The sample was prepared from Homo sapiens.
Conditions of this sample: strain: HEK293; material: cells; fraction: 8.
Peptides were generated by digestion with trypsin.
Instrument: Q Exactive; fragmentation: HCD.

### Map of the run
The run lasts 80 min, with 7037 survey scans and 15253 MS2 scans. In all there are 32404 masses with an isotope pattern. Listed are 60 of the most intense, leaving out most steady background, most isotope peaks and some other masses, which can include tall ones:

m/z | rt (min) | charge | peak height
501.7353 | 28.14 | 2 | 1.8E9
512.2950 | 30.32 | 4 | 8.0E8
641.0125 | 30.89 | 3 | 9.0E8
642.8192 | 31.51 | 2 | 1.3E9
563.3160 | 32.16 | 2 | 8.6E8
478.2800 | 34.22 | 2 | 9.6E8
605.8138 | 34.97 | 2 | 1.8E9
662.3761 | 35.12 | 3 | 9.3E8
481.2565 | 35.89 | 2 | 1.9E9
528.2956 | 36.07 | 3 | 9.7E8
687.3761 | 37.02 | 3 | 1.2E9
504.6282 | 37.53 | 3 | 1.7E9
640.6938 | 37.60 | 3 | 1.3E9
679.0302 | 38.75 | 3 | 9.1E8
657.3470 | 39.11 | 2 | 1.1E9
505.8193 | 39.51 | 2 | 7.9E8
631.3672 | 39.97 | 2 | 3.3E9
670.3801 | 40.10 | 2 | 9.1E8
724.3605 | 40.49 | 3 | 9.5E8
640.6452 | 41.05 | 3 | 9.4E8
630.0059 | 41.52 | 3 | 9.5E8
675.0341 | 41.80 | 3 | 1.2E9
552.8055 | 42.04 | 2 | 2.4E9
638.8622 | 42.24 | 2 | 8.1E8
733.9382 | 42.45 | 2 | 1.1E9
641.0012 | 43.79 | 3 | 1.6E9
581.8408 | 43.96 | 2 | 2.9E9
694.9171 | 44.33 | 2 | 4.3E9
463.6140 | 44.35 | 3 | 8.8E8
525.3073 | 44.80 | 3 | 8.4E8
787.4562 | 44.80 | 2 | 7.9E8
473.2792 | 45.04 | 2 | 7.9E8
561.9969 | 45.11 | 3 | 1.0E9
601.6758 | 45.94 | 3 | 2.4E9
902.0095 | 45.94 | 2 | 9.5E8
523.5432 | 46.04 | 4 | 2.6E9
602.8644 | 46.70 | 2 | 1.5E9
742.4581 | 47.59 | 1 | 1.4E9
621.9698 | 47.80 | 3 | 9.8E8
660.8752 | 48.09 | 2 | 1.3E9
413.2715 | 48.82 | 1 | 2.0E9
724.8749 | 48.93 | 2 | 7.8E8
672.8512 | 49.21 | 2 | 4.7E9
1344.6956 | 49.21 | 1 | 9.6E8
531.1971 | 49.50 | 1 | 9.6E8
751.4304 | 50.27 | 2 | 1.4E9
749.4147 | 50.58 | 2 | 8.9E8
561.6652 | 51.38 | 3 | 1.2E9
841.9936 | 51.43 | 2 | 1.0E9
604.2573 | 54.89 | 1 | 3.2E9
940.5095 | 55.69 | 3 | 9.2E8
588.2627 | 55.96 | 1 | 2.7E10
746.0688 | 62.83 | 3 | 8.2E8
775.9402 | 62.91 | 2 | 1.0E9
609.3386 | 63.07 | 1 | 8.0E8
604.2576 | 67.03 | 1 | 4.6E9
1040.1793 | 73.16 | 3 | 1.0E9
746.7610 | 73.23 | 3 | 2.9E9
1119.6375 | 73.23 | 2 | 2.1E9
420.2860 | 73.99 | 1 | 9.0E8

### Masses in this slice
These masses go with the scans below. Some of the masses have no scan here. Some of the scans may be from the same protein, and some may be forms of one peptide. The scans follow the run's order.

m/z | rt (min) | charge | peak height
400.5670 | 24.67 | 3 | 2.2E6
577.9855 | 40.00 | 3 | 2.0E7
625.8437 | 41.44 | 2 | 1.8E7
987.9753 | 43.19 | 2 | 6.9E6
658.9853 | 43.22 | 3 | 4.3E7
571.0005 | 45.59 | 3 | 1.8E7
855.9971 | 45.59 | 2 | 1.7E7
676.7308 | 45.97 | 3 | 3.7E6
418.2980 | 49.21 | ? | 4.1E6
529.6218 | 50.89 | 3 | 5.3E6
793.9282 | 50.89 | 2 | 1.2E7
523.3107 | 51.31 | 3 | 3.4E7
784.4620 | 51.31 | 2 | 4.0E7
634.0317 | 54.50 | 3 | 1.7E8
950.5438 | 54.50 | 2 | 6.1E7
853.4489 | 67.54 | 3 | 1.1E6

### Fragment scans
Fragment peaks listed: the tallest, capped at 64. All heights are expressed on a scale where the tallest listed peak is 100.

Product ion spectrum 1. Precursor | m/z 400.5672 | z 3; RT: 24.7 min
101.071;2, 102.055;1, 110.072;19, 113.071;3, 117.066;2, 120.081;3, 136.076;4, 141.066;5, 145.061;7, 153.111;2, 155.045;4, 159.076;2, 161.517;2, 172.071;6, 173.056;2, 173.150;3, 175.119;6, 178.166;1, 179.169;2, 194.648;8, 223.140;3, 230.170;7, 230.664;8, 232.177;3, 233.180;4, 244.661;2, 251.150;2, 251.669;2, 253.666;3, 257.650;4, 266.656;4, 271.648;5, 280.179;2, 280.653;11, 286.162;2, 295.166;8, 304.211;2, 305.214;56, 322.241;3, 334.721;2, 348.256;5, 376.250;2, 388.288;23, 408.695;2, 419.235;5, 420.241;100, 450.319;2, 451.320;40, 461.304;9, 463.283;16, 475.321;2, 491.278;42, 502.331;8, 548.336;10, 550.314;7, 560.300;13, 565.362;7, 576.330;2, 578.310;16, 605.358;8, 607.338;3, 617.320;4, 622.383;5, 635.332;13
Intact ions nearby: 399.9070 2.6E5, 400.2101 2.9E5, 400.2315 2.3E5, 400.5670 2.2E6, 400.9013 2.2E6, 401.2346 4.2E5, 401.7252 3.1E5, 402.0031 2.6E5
Identified fragments: 451.32 y1 +K(+304.21), 565.36 y3 +GG, 622.38 y4 +G, 578.31 b3 +(+304.21)-SDA, 635.33 b4 +G, 548.34 y3-NH3, 605.36 y4-NH3, 560.30 b3-H2O, 617.32 b4-H2O, 550.31 a3, 607.34 a4, 172.07 int(GGG), 305.21 tag ion
Putative peptide: (+304.21)-SDAGGGK(+304.21)
ID confidence: 60%
Competing matches: (+304.21)-DSAGGGK(+304.21), 15%
Protein: Thyrotroph embryonic factor (TEF, Q10587), if the peptide is right

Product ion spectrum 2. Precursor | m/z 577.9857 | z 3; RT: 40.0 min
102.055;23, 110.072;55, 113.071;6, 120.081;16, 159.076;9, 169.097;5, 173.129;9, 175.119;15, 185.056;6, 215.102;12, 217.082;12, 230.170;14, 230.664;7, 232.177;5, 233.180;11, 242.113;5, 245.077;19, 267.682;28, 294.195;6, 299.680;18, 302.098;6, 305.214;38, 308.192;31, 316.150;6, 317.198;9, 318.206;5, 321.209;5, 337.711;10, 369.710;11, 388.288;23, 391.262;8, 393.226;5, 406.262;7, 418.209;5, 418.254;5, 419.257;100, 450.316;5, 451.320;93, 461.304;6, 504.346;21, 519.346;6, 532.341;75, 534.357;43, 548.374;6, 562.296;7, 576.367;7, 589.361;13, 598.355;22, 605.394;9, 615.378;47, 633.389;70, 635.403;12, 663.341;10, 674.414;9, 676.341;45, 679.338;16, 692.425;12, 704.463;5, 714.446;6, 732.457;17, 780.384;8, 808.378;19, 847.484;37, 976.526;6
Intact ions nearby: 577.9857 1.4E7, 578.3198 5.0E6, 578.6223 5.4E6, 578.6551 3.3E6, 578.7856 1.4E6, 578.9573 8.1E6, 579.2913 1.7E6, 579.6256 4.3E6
Identified fragments: 451.32 y1 +K(+304.21), 598.36 y2 +M(+15.99), 299.68 y2²⁺, 419.26 b1 +(+304.21)-N, 532.34 b2 +L, 633.39 b3 +T, 732.46 b4 +V, 847.48 b5 +D, 976.53 b6 +E, 534.36 y2-CH4SO, 267.68 y2-CH4SO²⁺, 635.40 y3-CH4SO, 692.43 y4-CH4SO, 369.71 y4-H2O²⁺, 615.38 b3-H2O, 714.45 b4-H2O, 391.26 a1, 504.35 a2, 605.39 a3, 704.46 a4, 159.08 int(GT), 215.10 int(VD), 217.08 int(DE-CO), 245.08 int(DE), 302.10 int(DEG), 316.15 int(TVD), 102.06 E immonium, 305.21 tag ion
Putative peptide: (+304.21)-NLTVDEGTM(+15.99)K(+304.21)
ID confidence: 99%
Protein: Hydroxyacylglutathione hydrolase, mitochondrial (HAGH, Q16775)

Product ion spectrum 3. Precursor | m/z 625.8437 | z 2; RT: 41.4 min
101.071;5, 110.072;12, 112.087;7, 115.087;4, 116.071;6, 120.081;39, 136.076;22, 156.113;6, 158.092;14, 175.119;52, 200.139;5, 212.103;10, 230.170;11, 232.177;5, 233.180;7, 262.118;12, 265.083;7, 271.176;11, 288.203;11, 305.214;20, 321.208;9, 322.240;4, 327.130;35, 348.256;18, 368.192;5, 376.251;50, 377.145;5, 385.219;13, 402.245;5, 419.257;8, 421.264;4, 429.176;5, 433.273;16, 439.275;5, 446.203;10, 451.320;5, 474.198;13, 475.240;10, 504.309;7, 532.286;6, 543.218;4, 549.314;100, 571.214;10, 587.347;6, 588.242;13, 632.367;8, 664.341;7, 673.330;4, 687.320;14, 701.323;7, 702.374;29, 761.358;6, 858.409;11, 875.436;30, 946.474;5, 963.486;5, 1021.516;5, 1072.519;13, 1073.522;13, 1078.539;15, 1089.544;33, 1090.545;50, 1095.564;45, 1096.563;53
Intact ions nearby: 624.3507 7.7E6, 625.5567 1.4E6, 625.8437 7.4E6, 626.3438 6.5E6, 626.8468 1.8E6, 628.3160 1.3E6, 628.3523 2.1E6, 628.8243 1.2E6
Identified fragments: 175.12 y1 +R, 288.20 y2 +L, 402.25 y3 +N, 549.31 y4 +F, 664.34 y5 +D, 875.44 y7 +PN, 376.25 b1 +(+304.21)-A, 587.35 b3 +PN, 702.37 b4 +D, 963.49 b6 +FN, 158.09 y1-NH3, 271.18 y2-NH3, 385.22 y3-NH3, 532.29 y4-NH3, 761.36 y6-NH3, 858.41 y7-NH3, 348.26 a1, 212.10 int(PN), 262.12 int(FN), 327.13 int(PND), 377.15 int(NDF), 474.20 int(PNDF), 588.24 int(PNDFN), 701.32 int(PNDFNL), 112.09 R-NH3 immonium, 120.08 F immonium, 305.21 tag ion
Putative peptide: (+304.21)-APNDFNLR
ID confidence: 99%
Protein: Glycogen phosphorylase, liver form (PYGL, P06737)

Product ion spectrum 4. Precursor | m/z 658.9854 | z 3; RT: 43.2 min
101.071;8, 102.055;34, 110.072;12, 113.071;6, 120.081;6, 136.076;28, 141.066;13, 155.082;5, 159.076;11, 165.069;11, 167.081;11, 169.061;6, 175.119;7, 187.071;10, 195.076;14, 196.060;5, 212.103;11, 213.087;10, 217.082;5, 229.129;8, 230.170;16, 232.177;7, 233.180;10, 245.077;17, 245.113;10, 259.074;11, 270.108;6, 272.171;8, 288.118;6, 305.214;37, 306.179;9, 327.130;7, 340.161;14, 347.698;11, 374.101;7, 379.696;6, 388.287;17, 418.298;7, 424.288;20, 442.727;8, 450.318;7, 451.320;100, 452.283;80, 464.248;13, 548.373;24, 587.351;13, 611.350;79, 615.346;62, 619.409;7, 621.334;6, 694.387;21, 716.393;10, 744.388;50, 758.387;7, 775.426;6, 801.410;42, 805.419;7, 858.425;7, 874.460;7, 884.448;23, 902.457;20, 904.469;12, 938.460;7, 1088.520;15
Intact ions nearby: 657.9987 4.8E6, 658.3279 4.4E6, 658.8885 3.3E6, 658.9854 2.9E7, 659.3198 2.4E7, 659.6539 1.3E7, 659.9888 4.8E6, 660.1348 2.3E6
Identified fragments: 451.32 y1 +K(+304.21), 611.35 y2 +C(+57.02), 306.18 y2²⁺, 758.39 y3 +M(+15.99), 379.70 y3²⁺, 452.28 b1 +(+304.21)-F, 615.35 b2 +Y, 744.39 b3 +E, 801.41 b4 +G, 902.46 b5 +T, 1088.52 b7 +AD, 694.39 y3-CH4SO, 347.70 y3-CH4SO²⁺, 938.46 y5-CH4SO, 884.45 b5-H2O, 424.29 a1, 587.35 a2, 716.39 a3, 874.46 a5, 141.07 int(GT-H2O), 159.08 int(GT), 169.06 int(EG-H2O), 187.07 int(EG), 217.08 int(DE-CO), 245.08 int(DE), 270.11 int(EGT-H2O), 288.12 int(EGT), 102.06 E immonium, 120.08 F immonium, 136.08 Y immonium, 305.21 tag ion
Putative peptide: (+304.21)-FYEGTADEM(+15.99)C(+57.02)K(+304.21)
ID confidence: 99%
Protein: Hydroxyacylglutathione hydrolase, mitochondrial (HAGH, Q16775)

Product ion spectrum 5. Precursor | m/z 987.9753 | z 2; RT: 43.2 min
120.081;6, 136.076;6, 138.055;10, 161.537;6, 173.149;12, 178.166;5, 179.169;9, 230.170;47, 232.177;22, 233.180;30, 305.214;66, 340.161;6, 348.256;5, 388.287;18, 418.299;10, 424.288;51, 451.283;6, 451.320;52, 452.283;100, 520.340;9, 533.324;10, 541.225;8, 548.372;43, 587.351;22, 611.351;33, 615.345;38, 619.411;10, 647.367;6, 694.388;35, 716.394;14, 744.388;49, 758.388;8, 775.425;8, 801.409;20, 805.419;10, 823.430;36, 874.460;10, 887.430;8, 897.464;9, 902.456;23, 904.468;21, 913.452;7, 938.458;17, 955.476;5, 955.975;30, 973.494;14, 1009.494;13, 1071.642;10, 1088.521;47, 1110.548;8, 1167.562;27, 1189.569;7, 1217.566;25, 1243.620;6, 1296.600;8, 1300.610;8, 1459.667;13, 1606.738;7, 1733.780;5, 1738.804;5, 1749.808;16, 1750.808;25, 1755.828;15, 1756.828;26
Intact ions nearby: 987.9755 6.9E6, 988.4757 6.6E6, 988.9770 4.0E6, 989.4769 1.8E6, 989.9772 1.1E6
The same neutral mass as scan 4, in a different charge state and at about the same time. Recurring here: that scan's b2, b3, b4, b5, b7, y1, y2 and y3.
Identified fragments: 451.32 y1 +K(+304.21), 611.35 y2 +C(+57.02), 758.39 y3 +M(+15.99), 887.43 y4 +E, 452.28 b1 +(+304.21)-F, 615.35 b2 +Y, 744.39 b3 +E, 801.41 b4 +G, 902.46 b5 +T, 973.49 b6 +A, 1088.52 b7 +D, 1217.57 b8 +E, 694.39 y3-CH4SO, 823.43 y4-CH4SO, 938.46 y5-CH4SO, 1009.49 y6-CH4SO, 1110.55 y7-CH4SO, 1167.56 y8-CH4SO, 1296.60 y9-CH4SO, 1459.67 y10-CH4SO, 955.48 b6-H2O, 424.29 a1, 587.35 a2, 716.39 a3, 874.46 a5, 1189.57 a8, 955.98 prec-CH4SO²⁺, 120.08 F immonium, 136.08 Y immonium, 305.21 tag ion
Putative peptide: (+304.21)-FYEGTADEM(+15.99)C(+57.02)K(+304.21)
ID confidence: 99%
Protein: Hydroxyacylglutathione hydrolase, mitochondrial (HAGH, Q16775)

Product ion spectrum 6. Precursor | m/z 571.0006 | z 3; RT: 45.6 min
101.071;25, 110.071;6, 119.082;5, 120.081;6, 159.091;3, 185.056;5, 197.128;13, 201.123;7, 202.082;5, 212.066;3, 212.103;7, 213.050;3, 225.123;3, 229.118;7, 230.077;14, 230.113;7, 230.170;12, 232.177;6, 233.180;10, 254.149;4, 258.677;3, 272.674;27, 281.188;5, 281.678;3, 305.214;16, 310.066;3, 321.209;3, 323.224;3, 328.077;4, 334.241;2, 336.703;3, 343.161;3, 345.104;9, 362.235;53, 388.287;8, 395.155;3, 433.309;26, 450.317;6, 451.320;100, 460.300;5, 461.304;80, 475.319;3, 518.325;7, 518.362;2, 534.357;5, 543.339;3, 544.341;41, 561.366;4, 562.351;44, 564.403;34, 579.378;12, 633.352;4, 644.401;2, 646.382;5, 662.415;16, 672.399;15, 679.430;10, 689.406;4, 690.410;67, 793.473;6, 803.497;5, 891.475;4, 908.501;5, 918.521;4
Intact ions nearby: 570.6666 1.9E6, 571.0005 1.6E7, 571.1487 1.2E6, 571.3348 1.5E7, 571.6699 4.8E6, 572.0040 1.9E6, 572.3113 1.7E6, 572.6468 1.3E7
Identified fragments: 451.32 y1 +K(+304.21), 564.40 y2 +L, 679.43 y3 +D, 793.47 y4 +N, 908.50 y5 +D, 362.24 b1 +(+304.21)-G, 461.30 b2 +V, 562.35 b3 +T, 690.41 b4 +Q, 803.50 b5 +I, 918.52 b6 +D, 891.48 y5-NH3, 544.34 b3-H2O, 672.40 b4-H2O, 334.24 a1, 433.31 a2, 534.36 a3, 662.42 a4, 201.12 int(VT), 202.08 int(DN-CO), 212.10 int(TQ-H2O), 229.12 int(ID), 230.08 int(DN), 230.11 int(TQ), 343.16 int(IDN), 345.10 int(DND), 101.07 Q immonium, 305.21 tag ion
Putative peptide: (+304.21)-GVTQIDNDLK(+304.21)
ID confidence: 99%
Protein: V-type proton ATPase subunit C 1 (ATP6V1C1, P21283)

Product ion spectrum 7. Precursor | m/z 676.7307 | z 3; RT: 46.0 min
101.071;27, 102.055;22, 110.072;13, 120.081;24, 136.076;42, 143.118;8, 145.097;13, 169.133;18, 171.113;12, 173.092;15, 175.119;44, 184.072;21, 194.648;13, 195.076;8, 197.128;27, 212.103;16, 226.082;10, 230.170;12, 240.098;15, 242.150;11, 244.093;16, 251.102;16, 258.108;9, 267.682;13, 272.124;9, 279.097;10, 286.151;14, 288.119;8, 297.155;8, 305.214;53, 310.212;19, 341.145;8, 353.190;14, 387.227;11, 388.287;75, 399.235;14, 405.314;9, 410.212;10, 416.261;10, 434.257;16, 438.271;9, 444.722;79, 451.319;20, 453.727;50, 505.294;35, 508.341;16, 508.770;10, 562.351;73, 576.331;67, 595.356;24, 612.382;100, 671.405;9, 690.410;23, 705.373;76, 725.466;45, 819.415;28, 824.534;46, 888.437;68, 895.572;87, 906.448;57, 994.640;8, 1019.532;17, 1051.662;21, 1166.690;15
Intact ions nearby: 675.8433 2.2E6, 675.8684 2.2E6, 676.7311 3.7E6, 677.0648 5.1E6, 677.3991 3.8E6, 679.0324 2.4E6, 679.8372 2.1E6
Identified fragments: 175.12 y1 +R, 416.26 y3 +LQ, 612.38 y5 +PV, 725.47 y6 +I, 824.53 y7 +V, 895.57 y8 +A, 994.64 y9 +V, 1051.66 y10 +G, 1166.69 y11 +D, 562.35 b2 +K(+304.21)E, 690.41 b3 +Q, 286.15 y2-NH3, 399.24 y3-NH3, 595.36 y5-NH3, 387.23 b4-H2O²⁺, 508.77 b7-H2O²⁺, 405.31 a1, 244.09 int(ADG), 272.12 int(DGV), 288.12 int(TAD), 310.21 int(VIP), 438.27 int(PVLQ), 101.07 Q immonium, 102.06 E immonium, 305.21 tag ion
Putative peptide: K(+304.21)EQTADGVAVIPVLQR
ID confidence: 85%
Competing matches: (+304.21)-KEQTADGVAVIPVLQR, 15%
Protein: ADP-sugar pyrophosphatase (NUDT5, Q9UKK9)

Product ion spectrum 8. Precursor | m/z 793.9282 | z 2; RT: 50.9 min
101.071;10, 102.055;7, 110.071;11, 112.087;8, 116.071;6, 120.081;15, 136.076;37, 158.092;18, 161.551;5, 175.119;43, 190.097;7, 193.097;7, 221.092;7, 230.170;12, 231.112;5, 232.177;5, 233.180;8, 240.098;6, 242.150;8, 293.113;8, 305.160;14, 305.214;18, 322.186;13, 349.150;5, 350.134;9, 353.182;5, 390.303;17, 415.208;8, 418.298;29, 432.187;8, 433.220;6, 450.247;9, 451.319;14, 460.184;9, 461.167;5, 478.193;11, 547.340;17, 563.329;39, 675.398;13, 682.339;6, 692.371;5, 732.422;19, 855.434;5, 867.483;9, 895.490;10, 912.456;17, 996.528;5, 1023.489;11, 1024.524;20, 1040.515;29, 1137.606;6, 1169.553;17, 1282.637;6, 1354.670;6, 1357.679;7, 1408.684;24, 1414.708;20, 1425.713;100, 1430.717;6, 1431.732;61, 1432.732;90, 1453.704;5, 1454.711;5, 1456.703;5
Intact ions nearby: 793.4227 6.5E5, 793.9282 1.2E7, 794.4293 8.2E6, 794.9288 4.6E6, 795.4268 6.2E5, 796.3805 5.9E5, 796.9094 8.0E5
Identified fragments: 175.12 y1 +R, 322.19 y2 +F, 450.25 y3 +Q, 563.33 y4 +L, 692.37 y5 +E, 855.43 y6 +Y, 912.46 y7 +G, 1040.52 y8 +Q, 1169.55 y9 +E, 418.30 b1 +(+304.21)-L, 547.34 b2 +E, 675.40 b3 +Q, 732.42 b4 +G, 895.49 b5 +Y, 1024.52 b6 +E, 1137.61 b7 +L, 158.09 y1-NH3, 305.16 y2-NH3, 433.22 y3-NH3, 1023.49 y8-NH3, 390.30 a1, 867.48 a5, 996.53 a6, 193.10 int(GY-CO), 221.09 int(GY), 242.15 int(LQ), 293.11 int(YE), 349.15 int(QGY), 350.13 int(GYE), 478.19 int(EQGY), 101.07 Q immonium, 102.06 E immonium, 112.09 R-NH3 immonium, 120.08 F immonium, 136.08 Y immonium, 305.21 tag ion
Putative peptide: (+304.21)-LEQGYELQFR
ID confidence: 99%
Protein: Glycogen debranching enzyme (AGL, P35573)

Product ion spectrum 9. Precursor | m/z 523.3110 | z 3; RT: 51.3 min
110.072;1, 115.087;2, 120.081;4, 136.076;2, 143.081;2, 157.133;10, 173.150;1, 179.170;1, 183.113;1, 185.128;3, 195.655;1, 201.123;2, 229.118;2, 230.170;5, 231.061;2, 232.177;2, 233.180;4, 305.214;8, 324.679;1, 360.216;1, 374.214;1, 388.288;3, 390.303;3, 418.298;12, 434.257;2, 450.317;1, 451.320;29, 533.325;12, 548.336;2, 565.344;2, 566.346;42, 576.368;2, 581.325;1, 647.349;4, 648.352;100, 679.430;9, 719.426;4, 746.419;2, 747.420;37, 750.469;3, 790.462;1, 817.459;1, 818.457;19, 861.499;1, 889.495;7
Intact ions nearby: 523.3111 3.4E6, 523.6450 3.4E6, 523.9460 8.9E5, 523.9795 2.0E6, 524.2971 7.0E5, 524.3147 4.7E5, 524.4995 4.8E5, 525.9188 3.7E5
Identified fragments: 451.32 y1 +K(+304.21), 566.35 y2 +D, 679.43 y3 +L, 750.47 y4 +A, 418.30 b1 +(+304.21)-I, 533.33 b2 +D, 648.35 b3 +D, 747.42 b4 +V, 818.46 b5 +A, 889.50 b6 +A, 548.34 y2-H2O, 390.30 a1, 719.43 a4, 790.46 a5, 861.50 a6, 115.09 int(AA-CO), 143.08 int(AA), 157.13 int(AL-CO), 185.13 int(AL), 201.12 int(LD-CO), 229.12 int(LD), 231.06 int(DD), 305.21 tag ion
Putative peptide: (+304.21)-IDDVAALDK(+304.21)
ID confidence: 99%
Protein: Glycogen phosphorylase, liver form (PYGL, P06737)

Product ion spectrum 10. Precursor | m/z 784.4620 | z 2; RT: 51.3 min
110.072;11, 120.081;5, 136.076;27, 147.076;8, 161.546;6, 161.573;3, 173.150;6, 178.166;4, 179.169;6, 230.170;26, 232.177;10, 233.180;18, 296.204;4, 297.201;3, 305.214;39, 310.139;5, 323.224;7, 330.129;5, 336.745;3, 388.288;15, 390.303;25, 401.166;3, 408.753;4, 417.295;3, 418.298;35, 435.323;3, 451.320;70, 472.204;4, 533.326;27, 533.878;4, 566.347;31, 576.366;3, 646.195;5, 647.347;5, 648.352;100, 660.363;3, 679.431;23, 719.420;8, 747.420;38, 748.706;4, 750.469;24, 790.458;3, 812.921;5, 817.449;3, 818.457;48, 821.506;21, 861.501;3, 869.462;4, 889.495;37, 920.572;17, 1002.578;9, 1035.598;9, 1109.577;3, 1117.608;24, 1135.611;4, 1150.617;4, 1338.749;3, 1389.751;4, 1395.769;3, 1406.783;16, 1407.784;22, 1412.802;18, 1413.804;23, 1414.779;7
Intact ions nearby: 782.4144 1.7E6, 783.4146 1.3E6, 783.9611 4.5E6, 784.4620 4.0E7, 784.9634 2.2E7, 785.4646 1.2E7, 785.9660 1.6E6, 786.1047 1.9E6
Same neutral mass as scan 9, at another charge and at about the same time. Recurring here: that scan's b3, b4, b5, b6, y1, y2, y3 and y4.
Identified fragments: 451.32 y1 +K(+304.21), 566.35 y2 +D, 679.43 y3 +L, 750.47 y4 +A, 821.51 y5 +A, 920.57 y6 +V, 1035.60 y7 +D, 1150.62 y8 +D, 418.30 b1 +(+304.21)-I, 533.33 b2 +D, 648.35 b3 +D, 747.42 b4 +V, 818.46 b5 +A, 889.50 b6 +A, 1002.58 b7 +L, 1117.61 b8 +D, 390.30 a1, 790.46 a5, 861.50 a6, 330.13 int(DDV), 401.17 int(DDVA), 305.21 tag ion
Putative peptide: (+304.21)-IDDVAALDK(+304.21)
ID confidence: 99%
Protein: Glycogen phosphorylase, liver form (PYGL, P06737)

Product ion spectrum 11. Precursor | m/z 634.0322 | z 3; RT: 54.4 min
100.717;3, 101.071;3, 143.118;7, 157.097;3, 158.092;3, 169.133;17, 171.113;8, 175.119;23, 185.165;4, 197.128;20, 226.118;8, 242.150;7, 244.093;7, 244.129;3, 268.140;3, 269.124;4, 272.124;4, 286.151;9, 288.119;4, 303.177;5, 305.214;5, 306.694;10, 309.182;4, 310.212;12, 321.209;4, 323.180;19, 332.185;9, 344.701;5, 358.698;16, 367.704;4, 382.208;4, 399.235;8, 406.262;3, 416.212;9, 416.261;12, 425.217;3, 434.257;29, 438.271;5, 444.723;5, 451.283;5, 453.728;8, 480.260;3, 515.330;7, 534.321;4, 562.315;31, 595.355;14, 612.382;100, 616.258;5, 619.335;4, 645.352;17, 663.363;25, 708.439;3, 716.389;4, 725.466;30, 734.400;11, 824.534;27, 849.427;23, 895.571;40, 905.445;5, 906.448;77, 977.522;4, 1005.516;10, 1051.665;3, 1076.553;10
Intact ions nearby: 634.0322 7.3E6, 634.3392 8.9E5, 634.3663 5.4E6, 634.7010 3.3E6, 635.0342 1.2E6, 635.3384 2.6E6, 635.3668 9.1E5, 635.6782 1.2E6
Against scan 7, this peptide measures about 128.10 Da lighter. Recurring here: scan 7's y1, y3, y5, y6, y7, y8 and y10. Shifted by that mass: that scan's b2 to 434.26 (b1 here), b3 to 562.32 (b2 here).
Identified fragments: 175.12 y1 +R, 303.18 y2 +Q, 416.26 y3 +L, 515.33 y4 +V, 612.38 y5 +P, 306.69 y5²⁺, 725.47 y6 +I, 824.53 y7 +V, 895.57 y8 +A, 1051.67 y10 +GV, 434.26 b1 +(+304.21)-E, 562.32 b2 +Q, 663.36 b3 +T, 734.40 b4 +A, 849.43 b5 +D, 906.45 b6 +G, 1005.52 b7 +V, 1076.55 b8 +A, 158.09 y1-NH3, 286.15 y2-NH3, 399.24 y3-NH3, 595.36 y5-NH3, 708.44 y6-NH3, 645.35 b3-H2O, 716.39 b4-H2O, 406.26 a1, 534.32 a2, 977.52 a7, 143.12 int(VA-CO), 157.10 int(GV), 169.13 int(PV-CO), 171.11 int(VA), 197.13 int(PV), 242.15 int(LQ), 244.09 int(ADG), 272.12 int(DGV), 288.12 int(TAD), 310.21 int(VIP), 438.27 int(PVLQ), 101.07 Q immonium, 305.21 tag ion
Putative peptide: (+304.21)-EQTADGVAVIPVLQR
ID confidence: 99%
Protein: ADP-sugar pyrophosphatase (NUDT5, Q9UKK9)

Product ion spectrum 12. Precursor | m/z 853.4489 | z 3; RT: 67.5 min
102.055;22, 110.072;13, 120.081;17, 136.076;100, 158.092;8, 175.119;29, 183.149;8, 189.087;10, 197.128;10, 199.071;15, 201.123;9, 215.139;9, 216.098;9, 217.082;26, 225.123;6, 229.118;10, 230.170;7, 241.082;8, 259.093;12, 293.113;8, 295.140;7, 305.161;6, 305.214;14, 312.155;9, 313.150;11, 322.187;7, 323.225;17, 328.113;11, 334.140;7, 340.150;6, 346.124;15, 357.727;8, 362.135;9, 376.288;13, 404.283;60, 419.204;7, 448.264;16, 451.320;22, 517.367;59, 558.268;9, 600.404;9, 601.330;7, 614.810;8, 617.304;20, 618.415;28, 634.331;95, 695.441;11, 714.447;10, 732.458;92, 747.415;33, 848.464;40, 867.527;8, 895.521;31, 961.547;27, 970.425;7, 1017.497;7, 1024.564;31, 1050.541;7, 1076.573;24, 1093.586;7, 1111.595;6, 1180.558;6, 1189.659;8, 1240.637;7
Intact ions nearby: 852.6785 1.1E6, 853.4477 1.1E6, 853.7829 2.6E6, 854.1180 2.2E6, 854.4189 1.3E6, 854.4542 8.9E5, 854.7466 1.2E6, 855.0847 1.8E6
Identified fragments: 175.12 y1 +R, 322.19 y2 +F, 634.33 y5 +PTN, 747.42 y6 +L, 848.46 y7 +T, 961.55 y8 +L, 1076.57 y9 +D, 1189.66 y10 +L, 404.28 b1 +(+304.21)-V, 517.37 b2 +I, 618.42 b3 +T, 732.46 b4 +N, 895.52 b5 +Y, 1024.56 b6 +E, 1111.60 b7 +S, 1240.64 b8 +E, 158.09 y1-NH3, 305.16 y2-NH3, 419.20 y3-NH3, 617.30 y5-NH3, 600.40 b3-H2O, 714.45 b4-H2O, 1093.59 b7-H2O, 376.29 a1, 867.53 a5, 189.09 int(ES-CO), 197.13 int(IT-H2O), 199.07 int(ES-H2O), 201.12 int(LD-CO), 215.14 int(IT), 216.10 int(TN), 217.08 int(ES), 229.12 int(LD), 241.08 int(EE-H2O), 259.09 int(EE), 293.11 int(YE), 295.14 int(PTN-H2O), 313.15 int(PTN), 328.11 int(ESE-H2O), 346.12 int(ESE), 102.06 E immonium, 120.08 F immonium, 136.08 Y immonium, 305.21 tag ion
Putative peptide: (+304.21)-VITNYESEELDLTLPTNFR
ID confidence: 99%
Protein: Lipopolysaccharide-responsive and beige-like anchor protein (LRBA, P50851)

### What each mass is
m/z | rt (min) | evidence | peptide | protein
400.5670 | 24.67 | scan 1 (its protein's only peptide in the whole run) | (+304.21)-SDAGGGK(+304.21) (uncertain) | TEF, if the peptide is right (rests on one peptide)
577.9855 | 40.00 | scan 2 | (+304.21)-NLTVDEGTM(+15.99)K(+304.21) | HAGH
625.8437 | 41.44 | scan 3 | (+304.21)-APNDFNLR | PYGL
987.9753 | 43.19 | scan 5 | (+304.21)-FYEGTADEM(+15.99)C(+57.02)K(+304.21) | HAGH
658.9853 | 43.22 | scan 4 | (+304.21)-FYEGTADEM(+15.99)C(+57.02)K(+304.21) | HAGH
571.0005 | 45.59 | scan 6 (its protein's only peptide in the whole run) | (+304.21)-GVTQIDNDLK(+304.21) | ATP6V1C1 (rests on one peptide)
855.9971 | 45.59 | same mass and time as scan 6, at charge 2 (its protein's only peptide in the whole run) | (+304.21)-GVTQIDNDLK(+304.21) | ATP6V1C1 (rests on one peptide)
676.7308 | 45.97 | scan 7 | K(+304.21)EQTADGVAVIPVLQR (site uncertain) | NUDT5
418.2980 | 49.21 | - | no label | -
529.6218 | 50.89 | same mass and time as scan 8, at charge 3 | (+304.21)-LEQGYELQFR | AGL
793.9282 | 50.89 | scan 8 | (+304.21)-LEQGYELQFR | AGL
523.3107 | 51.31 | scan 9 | (+304.21)-IDDVAALDK(+304.21) | PYGL
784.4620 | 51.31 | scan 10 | (+304.21)-IDDVAALDK(+304.21) | PYGL
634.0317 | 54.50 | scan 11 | (+304.21)-EQTADGVAVIPVLQR | NUDT5
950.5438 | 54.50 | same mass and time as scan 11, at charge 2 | (+304.21)-EQTADGVAVIPVLQR | NUDT5
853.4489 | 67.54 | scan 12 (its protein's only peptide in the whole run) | (+304.21)-VITNYESEELDLTLPTNFR | LRBA (rests on one peptide)

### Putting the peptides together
- Scans 2, 4 and 5: 2 peptides of Hydroxyacylglutathione hydrolase, mitochondrial (HAGH, Q16775). These scans cover residues 41-50 and 192-202 of its 308 residues.
- Scans 3, 9 and 10: 2 peptides of Glycogen phosphorylase, liver form (PYGL, P06737). These scans cover residues 249-256 and 716-724 of its 847 residues.
- Scans 7 and 11: 2 peptides of ADP-sugar pyrophosphatase (NUDT5, Q9UKK9). These scans cover residues 55-70 of its 219 residues.